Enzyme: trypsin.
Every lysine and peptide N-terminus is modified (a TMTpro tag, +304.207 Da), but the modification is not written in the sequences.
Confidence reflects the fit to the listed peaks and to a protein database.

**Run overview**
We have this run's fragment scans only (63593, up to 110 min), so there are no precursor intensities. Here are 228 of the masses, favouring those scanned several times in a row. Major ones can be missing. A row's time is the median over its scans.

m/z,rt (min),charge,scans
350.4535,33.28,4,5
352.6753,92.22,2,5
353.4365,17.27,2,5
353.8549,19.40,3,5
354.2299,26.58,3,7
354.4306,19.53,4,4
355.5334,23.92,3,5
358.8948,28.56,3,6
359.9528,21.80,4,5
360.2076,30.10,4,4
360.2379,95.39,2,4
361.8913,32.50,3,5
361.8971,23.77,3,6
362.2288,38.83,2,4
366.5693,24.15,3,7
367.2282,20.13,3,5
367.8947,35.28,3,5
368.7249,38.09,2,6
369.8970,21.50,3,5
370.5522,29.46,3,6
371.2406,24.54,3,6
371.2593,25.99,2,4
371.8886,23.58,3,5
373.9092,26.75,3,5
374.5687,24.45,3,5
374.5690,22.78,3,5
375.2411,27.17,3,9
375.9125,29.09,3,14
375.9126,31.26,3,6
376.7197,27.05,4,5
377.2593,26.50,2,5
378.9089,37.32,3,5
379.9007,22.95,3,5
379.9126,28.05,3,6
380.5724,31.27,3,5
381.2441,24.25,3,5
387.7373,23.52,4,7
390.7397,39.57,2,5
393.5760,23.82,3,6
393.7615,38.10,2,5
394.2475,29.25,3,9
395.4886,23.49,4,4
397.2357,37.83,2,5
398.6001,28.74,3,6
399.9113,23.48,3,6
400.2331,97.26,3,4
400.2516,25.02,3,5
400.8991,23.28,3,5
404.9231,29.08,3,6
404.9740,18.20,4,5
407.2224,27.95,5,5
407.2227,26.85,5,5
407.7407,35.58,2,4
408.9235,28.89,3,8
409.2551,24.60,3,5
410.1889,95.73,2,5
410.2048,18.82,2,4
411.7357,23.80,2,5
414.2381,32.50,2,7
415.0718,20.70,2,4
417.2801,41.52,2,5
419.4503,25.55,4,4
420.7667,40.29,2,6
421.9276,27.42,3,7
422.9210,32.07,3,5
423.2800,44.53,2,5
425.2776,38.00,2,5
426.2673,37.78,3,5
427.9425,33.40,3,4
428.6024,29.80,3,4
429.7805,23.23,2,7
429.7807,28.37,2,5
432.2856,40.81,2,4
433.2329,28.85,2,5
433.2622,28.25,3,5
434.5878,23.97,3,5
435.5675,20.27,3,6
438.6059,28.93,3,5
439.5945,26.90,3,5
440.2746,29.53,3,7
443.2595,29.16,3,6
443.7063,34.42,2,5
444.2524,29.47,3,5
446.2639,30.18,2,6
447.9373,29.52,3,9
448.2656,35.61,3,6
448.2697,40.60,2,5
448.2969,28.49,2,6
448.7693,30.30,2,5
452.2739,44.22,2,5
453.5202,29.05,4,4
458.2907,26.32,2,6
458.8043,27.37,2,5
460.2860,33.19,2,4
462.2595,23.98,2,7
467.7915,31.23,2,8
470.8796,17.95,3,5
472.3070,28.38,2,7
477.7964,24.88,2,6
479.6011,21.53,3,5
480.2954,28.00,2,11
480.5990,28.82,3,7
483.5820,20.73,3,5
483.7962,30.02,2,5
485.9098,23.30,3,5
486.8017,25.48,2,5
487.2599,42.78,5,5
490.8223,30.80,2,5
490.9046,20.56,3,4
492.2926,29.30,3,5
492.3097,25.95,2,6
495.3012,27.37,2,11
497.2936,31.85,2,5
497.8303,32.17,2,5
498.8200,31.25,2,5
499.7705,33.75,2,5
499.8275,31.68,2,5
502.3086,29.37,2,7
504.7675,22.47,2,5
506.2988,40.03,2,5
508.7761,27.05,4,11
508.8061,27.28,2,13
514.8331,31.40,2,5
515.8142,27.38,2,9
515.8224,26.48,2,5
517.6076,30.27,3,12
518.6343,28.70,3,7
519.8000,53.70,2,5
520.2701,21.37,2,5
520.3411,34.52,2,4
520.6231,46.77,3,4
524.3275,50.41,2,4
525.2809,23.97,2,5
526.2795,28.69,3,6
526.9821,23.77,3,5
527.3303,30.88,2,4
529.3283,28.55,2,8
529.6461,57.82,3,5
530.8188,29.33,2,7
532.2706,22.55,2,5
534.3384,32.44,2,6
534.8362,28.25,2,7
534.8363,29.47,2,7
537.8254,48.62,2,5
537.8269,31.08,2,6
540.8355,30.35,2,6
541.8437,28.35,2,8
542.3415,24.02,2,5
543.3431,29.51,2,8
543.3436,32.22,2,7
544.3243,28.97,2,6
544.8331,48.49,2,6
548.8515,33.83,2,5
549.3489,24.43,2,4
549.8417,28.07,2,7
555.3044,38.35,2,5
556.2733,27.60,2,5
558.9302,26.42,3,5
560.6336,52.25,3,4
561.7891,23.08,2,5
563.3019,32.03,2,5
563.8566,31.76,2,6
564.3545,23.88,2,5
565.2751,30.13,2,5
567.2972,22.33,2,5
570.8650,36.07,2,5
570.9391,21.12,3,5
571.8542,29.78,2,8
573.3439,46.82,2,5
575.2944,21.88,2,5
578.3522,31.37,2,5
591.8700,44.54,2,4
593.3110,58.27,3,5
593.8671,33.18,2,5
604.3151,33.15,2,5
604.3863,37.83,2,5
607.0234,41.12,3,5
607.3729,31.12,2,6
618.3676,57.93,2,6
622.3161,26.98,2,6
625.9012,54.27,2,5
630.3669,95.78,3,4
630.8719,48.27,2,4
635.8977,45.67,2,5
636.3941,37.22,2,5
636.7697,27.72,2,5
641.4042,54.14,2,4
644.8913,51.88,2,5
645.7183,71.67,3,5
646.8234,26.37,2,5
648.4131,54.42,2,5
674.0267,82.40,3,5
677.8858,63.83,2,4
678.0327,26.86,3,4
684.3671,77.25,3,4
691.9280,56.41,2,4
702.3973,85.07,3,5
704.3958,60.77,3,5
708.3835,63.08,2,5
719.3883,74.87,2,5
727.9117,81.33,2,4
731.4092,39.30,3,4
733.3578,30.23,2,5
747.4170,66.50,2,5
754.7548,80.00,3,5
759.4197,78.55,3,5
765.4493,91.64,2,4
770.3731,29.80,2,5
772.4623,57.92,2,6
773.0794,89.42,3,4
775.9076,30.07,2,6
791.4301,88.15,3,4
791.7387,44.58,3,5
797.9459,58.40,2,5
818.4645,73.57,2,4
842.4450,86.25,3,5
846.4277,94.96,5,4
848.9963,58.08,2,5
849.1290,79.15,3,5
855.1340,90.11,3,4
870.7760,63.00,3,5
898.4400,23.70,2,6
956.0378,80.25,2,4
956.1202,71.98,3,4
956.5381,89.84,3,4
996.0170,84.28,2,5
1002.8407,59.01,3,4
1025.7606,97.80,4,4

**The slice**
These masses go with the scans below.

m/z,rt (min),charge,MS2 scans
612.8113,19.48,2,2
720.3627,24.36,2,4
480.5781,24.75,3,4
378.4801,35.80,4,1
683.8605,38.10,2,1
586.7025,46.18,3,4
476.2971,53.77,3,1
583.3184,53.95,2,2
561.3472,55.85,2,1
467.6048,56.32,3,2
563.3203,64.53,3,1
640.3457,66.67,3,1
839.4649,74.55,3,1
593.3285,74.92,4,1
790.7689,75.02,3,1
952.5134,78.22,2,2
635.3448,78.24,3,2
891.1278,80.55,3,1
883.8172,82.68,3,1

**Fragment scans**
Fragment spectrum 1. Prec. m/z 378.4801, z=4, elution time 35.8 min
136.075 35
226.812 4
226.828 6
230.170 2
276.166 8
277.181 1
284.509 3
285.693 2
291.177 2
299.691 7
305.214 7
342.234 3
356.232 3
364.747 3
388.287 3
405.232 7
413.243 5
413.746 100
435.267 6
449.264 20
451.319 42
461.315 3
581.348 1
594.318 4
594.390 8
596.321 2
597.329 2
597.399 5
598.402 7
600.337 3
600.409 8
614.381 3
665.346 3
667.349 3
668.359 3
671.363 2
Top candidate: RHIDAYK (prob. 0.99)
Fragment annotation:
451.319	y1
614.381	y2
461.315	b1
299.691	b2^2
356.232	b3^2
413.746	b4^2
276.166	b4^3
449.264	b5^2
581.348	b2-NH3
291.177	b2-NH3^2
405.232	b4-NH3^2
136.075	imm(Y)
305.214	tag ion

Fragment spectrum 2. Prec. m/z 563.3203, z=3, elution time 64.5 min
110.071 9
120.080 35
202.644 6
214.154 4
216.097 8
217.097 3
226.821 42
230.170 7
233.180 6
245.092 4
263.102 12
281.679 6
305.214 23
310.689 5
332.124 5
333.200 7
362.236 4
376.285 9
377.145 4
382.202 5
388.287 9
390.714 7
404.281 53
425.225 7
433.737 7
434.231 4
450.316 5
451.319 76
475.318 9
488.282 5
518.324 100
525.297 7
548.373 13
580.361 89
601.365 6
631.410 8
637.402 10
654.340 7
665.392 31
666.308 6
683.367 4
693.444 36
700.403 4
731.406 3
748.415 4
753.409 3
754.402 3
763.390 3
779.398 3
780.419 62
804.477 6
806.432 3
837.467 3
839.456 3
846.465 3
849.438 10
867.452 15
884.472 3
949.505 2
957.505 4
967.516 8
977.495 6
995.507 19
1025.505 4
Top candidate: VNFDSQLEK (prob. 0.99)
Fragment annotation:
451.319	y1
580.361	y2
693.444	y3
404.281	b1
518.324	b2
665.392	b3
780.419	b4
867.452	b5
995.507	b6
281.679	y2-H2O^2
804.477	y4-NH3
763.390	b4-NH3
849.438	b5-H2O
977.495	b6-H2O
376.285	a1
637.402	a3
839.456	a5
967.516	a6
216.097	SQ internal
263.102	FD internal
377.145	NFD internal
120.080	imm(F)
305.214	tag ion
Another precursor seems to contribute: VAVGVNNQLELAR, charge 3, m/z 563.00; its peaks: b2 475.318, y4 488.282, y5 601.365, b4 631.410, y8 957.505

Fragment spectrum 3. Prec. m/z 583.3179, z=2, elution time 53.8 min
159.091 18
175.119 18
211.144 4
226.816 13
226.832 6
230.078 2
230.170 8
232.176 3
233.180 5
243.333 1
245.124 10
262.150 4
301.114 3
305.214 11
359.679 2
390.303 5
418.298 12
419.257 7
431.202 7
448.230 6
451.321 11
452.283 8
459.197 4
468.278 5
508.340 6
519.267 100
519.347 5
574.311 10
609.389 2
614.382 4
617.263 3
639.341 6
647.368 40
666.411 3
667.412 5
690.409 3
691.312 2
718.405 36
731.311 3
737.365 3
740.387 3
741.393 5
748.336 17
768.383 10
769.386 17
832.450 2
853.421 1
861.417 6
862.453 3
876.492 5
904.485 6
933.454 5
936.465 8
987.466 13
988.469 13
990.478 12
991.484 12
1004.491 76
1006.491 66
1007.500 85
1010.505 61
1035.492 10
Top candidate: LGGDAWSR (prob. 0.99)
Fragment annotation:
175.119	y1
262.150	y2
448.230	y3
519.267	y4
691.312	y6
748.336	y7
418.298	b1
647.368	b4
718.405	b5
904.485	b6
245.124	y2-NH3
431.202	y3-NH3
617.263	y5-NH3
731.311	y7-NH3
390.303	a1
690.409	a5
876.492	a6
574.311	prec-H2O^2
230.078	GGD internal
301.114	GGDA internal
159.091	imm(W)
305.214	tag ion
Another precursor seems to contribute: YNGEPLTGTGK, charge 3, m/z 582.33; its peaks: y1 451.321, y2 508.340, y3 609.389, b3 639.341, y4 666.411, b4 768.383

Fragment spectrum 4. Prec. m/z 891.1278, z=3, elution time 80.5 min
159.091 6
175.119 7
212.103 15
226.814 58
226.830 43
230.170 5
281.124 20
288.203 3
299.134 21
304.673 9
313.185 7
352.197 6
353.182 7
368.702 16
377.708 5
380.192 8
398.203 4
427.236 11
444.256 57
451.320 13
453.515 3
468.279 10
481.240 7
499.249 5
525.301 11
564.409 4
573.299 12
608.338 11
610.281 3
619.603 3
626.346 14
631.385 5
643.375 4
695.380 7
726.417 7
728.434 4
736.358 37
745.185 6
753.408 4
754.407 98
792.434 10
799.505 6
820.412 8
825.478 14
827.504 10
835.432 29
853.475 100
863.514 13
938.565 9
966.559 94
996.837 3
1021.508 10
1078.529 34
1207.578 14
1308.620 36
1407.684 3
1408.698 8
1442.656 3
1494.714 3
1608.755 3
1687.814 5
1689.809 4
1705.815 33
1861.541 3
Top candidate: YGTQVIPNSVTEGWVYEPATR (prob. 0.99)
Fragment annotation:
175.119	y1
444.256	y4
573.299	y5
736.358	y6
835.432	y7
1021.508	y8
1078.529	y9
1207.578	y10
1308.620	y11
1407.684	y12
1494.714	y13
1608.755	y14
1705.815	y15
468.279	b1
525.301	b2
626.346	b3
754.407	b4
853.475	b5
966.559	b6
427.236	y4-NH3
1687.814	y15-H2O
608.338	b3-H2O
825.478	a5
938.565	a6
212.103	PN internal
281.124	PNS-H2O internal
299.134	PNS internal
398.203	PNSV internal
499.249	PNSVT internal
159.091	imm(W)

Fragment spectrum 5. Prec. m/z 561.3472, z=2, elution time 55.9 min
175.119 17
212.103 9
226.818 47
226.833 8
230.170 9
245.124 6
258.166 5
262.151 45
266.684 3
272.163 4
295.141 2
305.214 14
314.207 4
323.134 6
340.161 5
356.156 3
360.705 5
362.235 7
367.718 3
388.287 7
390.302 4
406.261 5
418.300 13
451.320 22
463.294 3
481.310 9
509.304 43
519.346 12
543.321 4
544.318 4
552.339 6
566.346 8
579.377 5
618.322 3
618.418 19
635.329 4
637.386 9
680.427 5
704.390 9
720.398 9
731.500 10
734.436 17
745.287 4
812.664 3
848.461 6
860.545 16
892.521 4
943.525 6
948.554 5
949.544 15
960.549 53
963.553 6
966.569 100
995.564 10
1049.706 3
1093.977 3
Top candidate: ITVIESR (prob. 0.90)
Fragment annotation:
175.119	y1
262.151	y2
704.390	y6
418.300	b1
519.346	b2
618.418	b3
731.500	b4
860.545	b5
245.124	y2-NH3
390.302	a1
552.339	prec-H2O^2
314.207	TVI internal
305.214	tag ion
Another precursor seems to contribute: GFPNQVPADK, charge 3, m/z 560.99; its peaks: y1 451.320, b2 509.304, y2 566.346, y3 637.386, b4 720.398, y4 734.436, b5 848.461

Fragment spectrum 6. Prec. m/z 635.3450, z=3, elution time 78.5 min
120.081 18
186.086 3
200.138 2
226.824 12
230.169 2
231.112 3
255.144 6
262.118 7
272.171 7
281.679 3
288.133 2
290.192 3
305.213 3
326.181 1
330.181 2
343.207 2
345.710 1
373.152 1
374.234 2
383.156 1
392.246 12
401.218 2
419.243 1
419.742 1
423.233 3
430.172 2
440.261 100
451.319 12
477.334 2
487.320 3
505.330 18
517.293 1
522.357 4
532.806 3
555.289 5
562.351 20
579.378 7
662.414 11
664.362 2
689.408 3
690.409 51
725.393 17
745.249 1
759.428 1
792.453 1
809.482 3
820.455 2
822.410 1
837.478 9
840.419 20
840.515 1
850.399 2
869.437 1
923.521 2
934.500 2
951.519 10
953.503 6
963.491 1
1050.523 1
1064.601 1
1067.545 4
Top candidate: SLGQFNLDGIN[Deamidated]PAPR (prob. 0.99)
Fragment annotation:
272.171	y2
343.207	y3
440.261	y4
555.289	y5
725.393	y7
840.419	y8
953.503	y9
1067.545	y10
392.246	b1
505.330	b2
562.351	b3
690.409	b4
837.478	b5
951.519	b6
1064.601	b7
255.144	y2-NH3
326.181	y3-NH3
423.233	y4-NH3
822.410	y8-H2O
1050.523	y10-NH3
487.320	b2-H2O
820.455	b5-NH3
934.500	b6-NH3
477.334	a2
662.414	a4
809.482	a5
923.521	a6
186.086	GQ internal
262.118	FN internal
120.081	imm(F)
305.213	tag ion

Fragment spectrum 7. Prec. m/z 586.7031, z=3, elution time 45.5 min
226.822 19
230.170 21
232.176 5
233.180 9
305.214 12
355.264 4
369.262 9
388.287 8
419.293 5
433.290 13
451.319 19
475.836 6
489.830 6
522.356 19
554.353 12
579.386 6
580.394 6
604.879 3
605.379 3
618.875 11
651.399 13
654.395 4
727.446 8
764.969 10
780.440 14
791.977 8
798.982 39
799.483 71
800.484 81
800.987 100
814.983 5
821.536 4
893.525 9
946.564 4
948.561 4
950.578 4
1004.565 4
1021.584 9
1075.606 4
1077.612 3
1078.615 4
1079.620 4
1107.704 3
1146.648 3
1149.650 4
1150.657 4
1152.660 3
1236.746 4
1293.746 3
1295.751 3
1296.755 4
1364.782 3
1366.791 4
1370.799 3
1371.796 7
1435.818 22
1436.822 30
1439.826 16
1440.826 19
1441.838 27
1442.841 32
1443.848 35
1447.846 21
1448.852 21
Top candidate: KQLEEAK (prob. 0.99)
Fragment annotation:
451.319	y1
522.356	y2
651.399	y3
780.440	y4
893.525	y5
1021.584	y6
369.262	b1^2
433.290	b2^2
489.830	b3^2
1107.704	b4
554.353	b4^2
1236.746	b5
618.875	b5^2
654.395	b6^2
1004.565	y6-NH3
305.214	tag ion

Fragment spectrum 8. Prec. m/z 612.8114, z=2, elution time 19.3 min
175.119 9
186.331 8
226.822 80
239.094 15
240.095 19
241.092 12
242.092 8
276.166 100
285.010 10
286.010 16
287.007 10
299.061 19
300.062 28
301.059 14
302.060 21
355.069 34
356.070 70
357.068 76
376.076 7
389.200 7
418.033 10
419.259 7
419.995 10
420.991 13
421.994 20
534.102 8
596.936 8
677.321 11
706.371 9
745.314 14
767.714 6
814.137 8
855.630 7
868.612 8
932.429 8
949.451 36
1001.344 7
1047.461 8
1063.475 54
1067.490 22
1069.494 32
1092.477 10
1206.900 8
Top candidate: NESAQDTR (prob. 0.85)
Fragment annotation:
175.119	y1
276.166	y2
677.321	y6
419.259	b1
706.371	b4
949.451	b6
932.429	b6-NH3

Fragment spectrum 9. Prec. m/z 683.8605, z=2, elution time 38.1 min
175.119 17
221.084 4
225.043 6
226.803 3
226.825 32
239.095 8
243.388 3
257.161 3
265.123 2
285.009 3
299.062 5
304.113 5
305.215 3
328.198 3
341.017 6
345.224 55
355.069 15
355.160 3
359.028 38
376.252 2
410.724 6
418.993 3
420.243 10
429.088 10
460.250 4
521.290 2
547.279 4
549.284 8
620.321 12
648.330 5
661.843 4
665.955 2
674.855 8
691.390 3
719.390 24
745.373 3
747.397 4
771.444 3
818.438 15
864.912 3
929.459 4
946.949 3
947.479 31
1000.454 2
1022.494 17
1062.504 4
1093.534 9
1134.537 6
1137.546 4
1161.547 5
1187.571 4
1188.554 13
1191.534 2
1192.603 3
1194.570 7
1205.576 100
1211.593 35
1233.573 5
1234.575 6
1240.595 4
Top candidate: DEAVTSDAVR (prob. 0.99)
Fragment annotation:
175.119	y1
345.224	y3
460.250	y4
547.279	y5
648.330	y6
747.397	y7
818.438	y8
947.479	y9
420.243	b1
549.284	b2
620.321	b3
719.390	b4
1022.494	b7
1093.534	b8
1192.603	b9
257.161	y2-NH3
328.198	y3-NH3
521.290	a2
691.390	a4
674.855	prec-H2O^2
304.113	TSD internal
305.215	tag ion

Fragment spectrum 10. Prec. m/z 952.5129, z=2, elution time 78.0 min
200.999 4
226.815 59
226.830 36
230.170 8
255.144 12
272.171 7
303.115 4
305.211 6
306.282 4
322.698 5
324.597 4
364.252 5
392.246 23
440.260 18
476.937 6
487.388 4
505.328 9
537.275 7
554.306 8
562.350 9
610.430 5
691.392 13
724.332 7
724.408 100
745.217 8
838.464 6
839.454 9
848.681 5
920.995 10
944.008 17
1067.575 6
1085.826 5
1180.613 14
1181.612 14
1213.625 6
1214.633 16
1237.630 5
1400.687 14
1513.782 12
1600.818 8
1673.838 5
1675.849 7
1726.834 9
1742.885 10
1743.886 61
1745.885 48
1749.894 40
The same neutral mass as scan 6, in a different charge state and at about the same time. A modification may sit on another residue here, which would move the fragments between the two sites. Shared peaks include that scan's b1, b2, b3, y2 and y4.
Top candidate: SLGQ[Deamidated]FNLDGINPAPR (prob. 0.99)
Fragment annotation:
272.171	y2
440.260	y4
554.306	y5
724.408	y7
1213.625	y11
392.246	b1
505.328	b2
562.350	b3
691.392	b4
838.464	b5
1180.613	b8
1237.630	b9
255.144	y2-NH3
537.275	y5-NH3
364.252	a1
305.211	tag ion
1181.612	b8 M+1

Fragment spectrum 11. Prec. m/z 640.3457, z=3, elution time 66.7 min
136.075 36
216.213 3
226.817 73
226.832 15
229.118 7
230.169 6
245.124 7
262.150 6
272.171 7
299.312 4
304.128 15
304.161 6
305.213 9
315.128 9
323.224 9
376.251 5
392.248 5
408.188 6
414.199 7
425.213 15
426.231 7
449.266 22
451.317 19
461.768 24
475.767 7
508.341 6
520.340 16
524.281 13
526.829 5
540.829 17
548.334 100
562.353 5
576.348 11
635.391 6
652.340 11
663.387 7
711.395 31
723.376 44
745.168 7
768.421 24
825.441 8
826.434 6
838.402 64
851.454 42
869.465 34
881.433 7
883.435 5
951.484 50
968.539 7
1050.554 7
Top candidate: SGVYGTVIDAQVYSR (prob. 0.99)
Fragment annotation:
262.150	y2
425.213	y3
524.281	y4
652.340	y5
723.376	y6
838.402	y7
951.484	y8
1050.554	y9
392.248	b1
449.266	b2
548.334	b3
711.395	b4
768.421	b5
869.465	b6
968.539	b7
245.124	y2-NH3
408.188	y3-NH3
851.454	b6-H2O
520.340	a3
229.118	ID internal
315.128	DAQ internal
414.199	DAQV internal
136.075	imm(Y)
305.213	tag ion

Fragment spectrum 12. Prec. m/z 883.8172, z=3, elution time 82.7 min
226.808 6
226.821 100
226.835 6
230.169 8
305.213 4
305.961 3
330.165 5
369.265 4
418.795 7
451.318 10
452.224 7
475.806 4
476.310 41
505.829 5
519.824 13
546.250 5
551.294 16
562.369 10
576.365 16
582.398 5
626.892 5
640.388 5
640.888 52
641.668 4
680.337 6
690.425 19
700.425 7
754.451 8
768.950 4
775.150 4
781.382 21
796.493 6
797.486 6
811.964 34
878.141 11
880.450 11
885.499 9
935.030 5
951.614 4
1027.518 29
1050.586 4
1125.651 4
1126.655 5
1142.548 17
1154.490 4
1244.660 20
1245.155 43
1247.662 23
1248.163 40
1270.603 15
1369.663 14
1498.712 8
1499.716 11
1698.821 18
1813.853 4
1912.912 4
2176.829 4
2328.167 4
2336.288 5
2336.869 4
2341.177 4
Top candidate: KVDSLEVQDFVTEVYNR (prob. 0.99)
Fragment annotation:
452.224	y3
551.294	y4
680.337	y5
781.382	y6
880.450	y7
1027.518	y8
1142.548	y9
1270.603	y10
1369.663	y11
1498.712	y12
1698.821	y14
1813.853	y15
1912.912	y16
369.265	b1^2
418.795	b2^2
951.614	b3
476.310	b3^2
519.824	b4^2
576.365	b5^2
640.888	b6^2
690.425	b7^2
754.451	b8^2
811.964	b9^2
885.499	b10^2
935.030	b11^2
878.141	prec-NH3^3
330.165	SLE internal
305.213	tag ion
1499.716	y12 M+1

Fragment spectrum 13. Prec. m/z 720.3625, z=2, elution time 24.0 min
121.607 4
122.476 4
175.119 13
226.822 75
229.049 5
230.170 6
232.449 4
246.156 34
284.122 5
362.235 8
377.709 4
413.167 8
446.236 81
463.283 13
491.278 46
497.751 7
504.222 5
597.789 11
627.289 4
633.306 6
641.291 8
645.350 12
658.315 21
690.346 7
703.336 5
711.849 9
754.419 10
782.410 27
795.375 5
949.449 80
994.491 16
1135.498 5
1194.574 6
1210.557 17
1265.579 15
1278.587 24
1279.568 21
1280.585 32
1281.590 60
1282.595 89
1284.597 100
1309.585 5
Top candidate: GEPGHPDAEAR (prob. 0.99)
Fragment annotation:
175.119	y1
246.156	y2
446.236	y4
658.315	y6
795.375	y7
949.449	y9
362.235	b1
491.278	b2
645.350	b4
782.410	b5
994.491	b7
497.751	b7^2
1194.574	b9
597.789	b9^2
633.306	b10^2
641.291	y6-NH3
463.283	a2
754.419	a5
711.849	prec-NH3^2
284.122	EPG internal
413.167	PDAE internal
504.222	PGHPD internal

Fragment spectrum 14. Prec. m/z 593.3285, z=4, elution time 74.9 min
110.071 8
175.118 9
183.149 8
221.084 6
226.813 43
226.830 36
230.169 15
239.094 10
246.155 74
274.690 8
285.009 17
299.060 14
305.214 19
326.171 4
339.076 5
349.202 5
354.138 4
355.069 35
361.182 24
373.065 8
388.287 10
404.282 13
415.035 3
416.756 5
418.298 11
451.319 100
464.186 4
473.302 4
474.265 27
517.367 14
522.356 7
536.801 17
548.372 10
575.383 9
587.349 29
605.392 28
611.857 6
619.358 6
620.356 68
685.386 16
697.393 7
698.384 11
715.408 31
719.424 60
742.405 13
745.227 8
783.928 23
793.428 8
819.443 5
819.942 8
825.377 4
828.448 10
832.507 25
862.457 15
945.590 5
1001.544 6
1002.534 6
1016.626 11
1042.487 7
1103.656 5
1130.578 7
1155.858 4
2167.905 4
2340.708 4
Top candidate: VTDVLLASHENTAQIIDAR (prob. 0.99)
Fragment annotation:
175.118	y1
246.155	y2
361.182	y3
474.265	y4
587.349	y5
715.408	y6
1001.544	y9
1130.578	y10
404.282	b1
620.356	b3
719.424	b4
832.507	b5
945.590	b6
1016.626	b7
1103.656	b8
685.386	b10^2
742.405	b11^2
828.448	b13^2
697.393	y6-H2O
698.384	y6-NH3
349.202	y6-H2O^2
611.857	b9-H2O^2
783.928	b12-H2O^2
819.443	b13-H2O^2
819.942	b13-NH3^2
354.138	SHE internal
110.071	imm(H)
305.214	tag ion

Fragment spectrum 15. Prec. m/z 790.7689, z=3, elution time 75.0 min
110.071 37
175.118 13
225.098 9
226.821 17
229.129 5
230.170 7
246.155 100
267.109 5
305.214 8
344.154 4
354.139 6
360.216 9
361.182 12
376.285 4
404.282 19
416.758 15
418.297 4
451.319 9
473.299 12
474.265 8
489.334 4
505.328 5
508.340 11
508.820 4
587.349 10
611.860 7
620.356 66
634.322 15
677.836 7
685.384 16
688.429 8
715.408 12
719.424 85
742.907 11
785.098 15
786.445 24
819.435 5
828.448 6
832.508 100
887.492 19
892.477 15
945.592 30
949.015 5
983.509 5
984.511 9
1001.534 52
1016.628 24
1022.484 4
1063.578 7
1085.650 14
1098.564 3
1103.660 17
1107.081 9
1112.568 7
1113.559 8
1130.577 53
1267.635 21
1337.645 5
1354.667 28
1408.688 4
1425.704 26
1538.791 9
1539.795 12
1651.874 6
The same neutral mass as scan 14, at another charge and at about the same time. Recurring here: scan 14's y1, y2, y3, y4, y5, y6, y9 and y10.
Top candidate: VTDVLLASHENTAQIIDAR (prob. 0.99)
Fragment annotation:
175.118	y1
246.155	y2
361.182	y3
474.265	y4
587.349	y5
715.408	y6
786.445	y7
887.492	y8
1001.534	y9
1130.577	y10
1267.635	y11
634.322	y11^2
1354.667	y12
677.836	y12^2
1425.704	y13
1538.791	y14
1651.874	y15
404.282	b1
505.328	b2
620.356	b3
719.424	b4
832.508	b5
945.592	b6
1016.628	b7
1103.660	b8
685.384	b10^2
828.448	b13^2
892.477	b14^2
949.015	b15^2
229.129	y2-NH3
344.154	y3-NH3
984.511	y9-NH3
1112.568	y10-H2O
1113.559	y10-NH3
1337.645	y12-NH3
1408.688	y13-NH3
1085.650	b8-H2O
611.860	b9-H2O^2
819.435	b13-H2O^2
376.285	a1
785.098	prec-NH3^3
225.098	SH internal
267.109	HE internal
354.139	SHE internal
110.071	imm(H)
305.214	tag ion
1539.795	y14 M+1

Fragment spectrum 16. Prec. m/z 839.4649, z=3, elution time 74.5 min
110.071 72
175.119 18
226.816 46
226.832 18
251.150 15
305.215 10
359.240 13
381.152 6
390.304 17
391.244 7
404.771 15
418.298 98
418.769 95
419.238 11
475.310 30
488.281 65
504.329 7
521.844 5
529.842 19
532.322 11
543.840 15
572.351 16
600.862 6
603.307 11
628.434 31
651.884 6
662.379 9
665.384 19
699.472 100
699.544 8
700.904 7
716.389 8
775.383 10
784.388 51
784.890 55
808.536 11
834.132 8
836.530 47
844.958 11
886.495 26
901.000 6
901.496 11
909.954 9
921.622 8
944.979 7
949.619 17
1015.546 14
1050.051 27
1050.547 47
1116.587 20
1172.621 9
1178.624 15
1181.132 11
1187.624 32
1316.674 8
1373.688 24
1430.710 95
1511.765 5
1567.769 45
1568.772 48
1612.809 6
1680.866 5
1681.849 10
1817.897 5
Top candidate: IPIAHLHGGEATEGLIDEAIR (prob. 0.99)
Fragment annotation:
175.119	y1
359.240	y3
488.281	y4
603.307	y5
716.389	y6
886.495	y8
1015.546	y9
1116.587	y10
1187.624	y11
1316.674	y12
1373.688	y13
1430.710	y14
1567.769	y15
784.388	y15^2
1680.866	y16
1817.897	y17
944.979	y18^2
1050.051	y20^2
418.298	b1
628.434	b3
699.472	b4
836.530	b5
418.769	b5^2
949.619	b6
475.310	b6^2
543.840	b7^2
572.351	b8^2
600.862	b9^2
665.384	b10^2
700.904	b11^2
901.000	b15^2
775.383	y15-H2O^2
390.304	a1
808.536	a5
921.622	a6
251.150	HL internal
381.152	HGGE internal
419.238	PIAH internal
532.322	PIAHL internal
110.071	imm(H)
305.215	tag ion
784.890	y15^2 M+1
901.496	b15^2 M+1
1050.547	y20^2 M+1
1568.772	y15 M+1

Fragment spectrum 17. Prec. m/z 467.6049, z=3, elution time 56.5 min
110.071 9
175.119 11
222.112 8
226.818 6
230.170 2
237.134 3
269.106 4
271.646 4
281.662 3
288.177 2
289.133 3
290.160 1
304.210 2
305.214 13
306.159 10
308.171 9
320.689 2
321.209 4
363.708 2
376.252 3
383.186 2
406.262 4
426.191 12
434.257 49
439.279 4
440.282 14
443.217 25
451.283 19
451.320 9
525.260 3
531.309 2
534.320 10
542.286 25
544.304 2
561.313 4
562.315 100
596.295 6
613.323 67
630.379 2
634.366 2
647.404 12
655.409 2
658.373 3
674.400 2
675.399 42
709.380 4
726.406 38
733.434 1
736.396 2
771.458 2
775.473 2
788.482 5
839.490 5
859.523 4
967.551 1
Top candidate: EQILAVHMR (prob. 0.99)
Fragment annotation:
175.119	y1
306.159	y2
443.217	y3
222.112	y3^2
542.286	y4
271.646	y4^2
613.323	y5
726.406	y6
363.708	y6^2
839.490	y7
967.551	y8
434.257	b1
562.315	b2
675.399	b3
788.482	b4
859.523	b5
289.133	y2-NH3
426.191	y3-NH3
525.260	y4-NH3
596.295	y5-NH3
709.380	y6-NH3
544.304	b2-H2O
658.373	b3-NH3
771.458	b4-NH3
406.262	a1
534.320	a2
647.404	a3
237.134	VH internal
269.106	HM internal
308.171	AVH internal
110.071	imm(H)
305.214	tag ion

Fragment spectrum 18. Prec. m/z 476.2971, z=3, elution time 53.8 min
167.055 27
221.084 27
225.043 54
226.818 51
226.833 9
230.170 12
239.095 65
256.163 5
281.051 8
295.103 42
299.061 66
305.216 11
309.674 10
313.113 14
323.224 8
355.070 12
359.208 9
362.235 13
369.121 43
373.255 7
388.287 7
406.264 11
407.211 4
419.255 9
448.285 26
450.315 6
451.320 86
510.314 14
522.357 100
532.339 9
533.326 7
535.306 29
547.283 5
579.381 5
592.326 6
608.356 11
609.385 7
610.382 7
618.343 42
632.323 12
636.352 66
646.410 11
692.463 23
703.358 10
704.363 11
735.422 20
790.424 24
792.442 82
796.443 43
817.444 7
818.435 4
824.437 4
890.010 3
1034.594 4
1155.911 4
Top candidate: TETVGLAK (prob. 0.99)
Fragment annotation:
451.320	y1
522.357	y2
692.463	y4
406.264	b1
535.306	b2
636.352	b3
735.422	b4
792.442	b5
618.343	b3-H2O
608.356	a3
305.216	tag ion

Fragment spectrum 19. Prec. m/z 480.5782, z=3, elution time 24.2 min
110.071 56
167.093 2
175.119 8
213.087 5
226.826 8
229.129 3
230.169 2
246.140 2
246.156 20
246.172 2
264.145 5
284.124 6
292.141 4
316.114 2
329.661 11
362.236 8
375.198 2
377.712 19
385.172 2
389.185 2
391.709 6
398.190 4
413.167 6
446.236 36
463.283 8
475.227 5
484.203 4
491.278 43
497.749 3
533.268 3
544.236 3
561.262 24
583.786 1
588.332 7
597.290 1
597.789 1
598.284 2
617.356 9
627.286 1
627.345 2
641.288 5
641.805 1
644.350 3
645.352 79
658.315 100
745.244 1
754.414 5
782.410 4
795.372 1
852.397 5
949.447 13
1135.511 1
Same neutral mass as scan 13, in a different charge state and at about the same time. The peaks in common include scan 13's b7^2, b9^2, y1, y2, y4, y6, y7 and y9.
Top candidate: GEPGHPDAEAR (prob. 0.99)
Fragment annotation:
175.119	y1
246.156	y2
375.198	y3
446.236	y4
561.262	y5
658.315	y6
329.661	y6^2
795.372	y7
398.190	y7^2
852.397	y8
949.447	y9
475.227	y9^2
362.236	b1
491.278	b2
588.332	b3
645.352	b4
782.410	b5
391.709	b5^2
497.749	b7^2
533.268	b8^2
597.789	b9^2
229.129	y2-NH3
544.236	y5-NH3
641.288	y6-NH3
389.185	y7-H2O^2
627.345	b4-H2O
463.283	a2
617.356	a4
754.414	a5
213.087	PD internal
284.124	EPG internal
292.141	PGH internal
316.114	DAE internal
413.167	PDAE internal
484.203	PDAEA internal
110.071	imm(H)

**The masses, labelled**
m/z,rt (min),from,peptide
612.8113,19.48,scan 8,NESAQDTR
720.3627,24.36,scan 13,GEPGHPDAEAR
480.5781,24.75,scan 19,GEPGHPDAEAR
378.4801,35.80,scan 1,RHIDAYK
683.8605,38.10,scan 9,DEAVTSDAVR
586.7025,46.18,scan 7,KQLEEAK
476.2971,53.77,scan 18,TETVGLAK
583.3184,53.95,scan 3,LGGDAWSR
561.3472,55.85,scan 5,ITVIESR
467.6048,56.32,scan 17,EQILAVHMR
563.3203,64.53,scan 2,VNFDSQLEK
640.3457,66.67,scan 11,SGVYGTVIDAQVYSR
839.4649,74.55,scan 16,IPIAHLHGGEATEGLIDEAIR
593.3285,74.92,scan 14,VTDVLLASHENTAQIIDAR
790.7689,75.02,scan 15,VTDVLLASHENTAQIIDAR
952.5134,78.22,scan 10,SLGQ[Deamidated]FNLDGINPAPR
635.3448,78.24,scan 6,SLGQFNLDGIN[Deamidated]PAPR
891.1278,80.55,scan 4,YGTQVIPNSVTEGWVYEPATR
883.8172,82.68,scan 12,KVDSLEVQDFVTEVYNR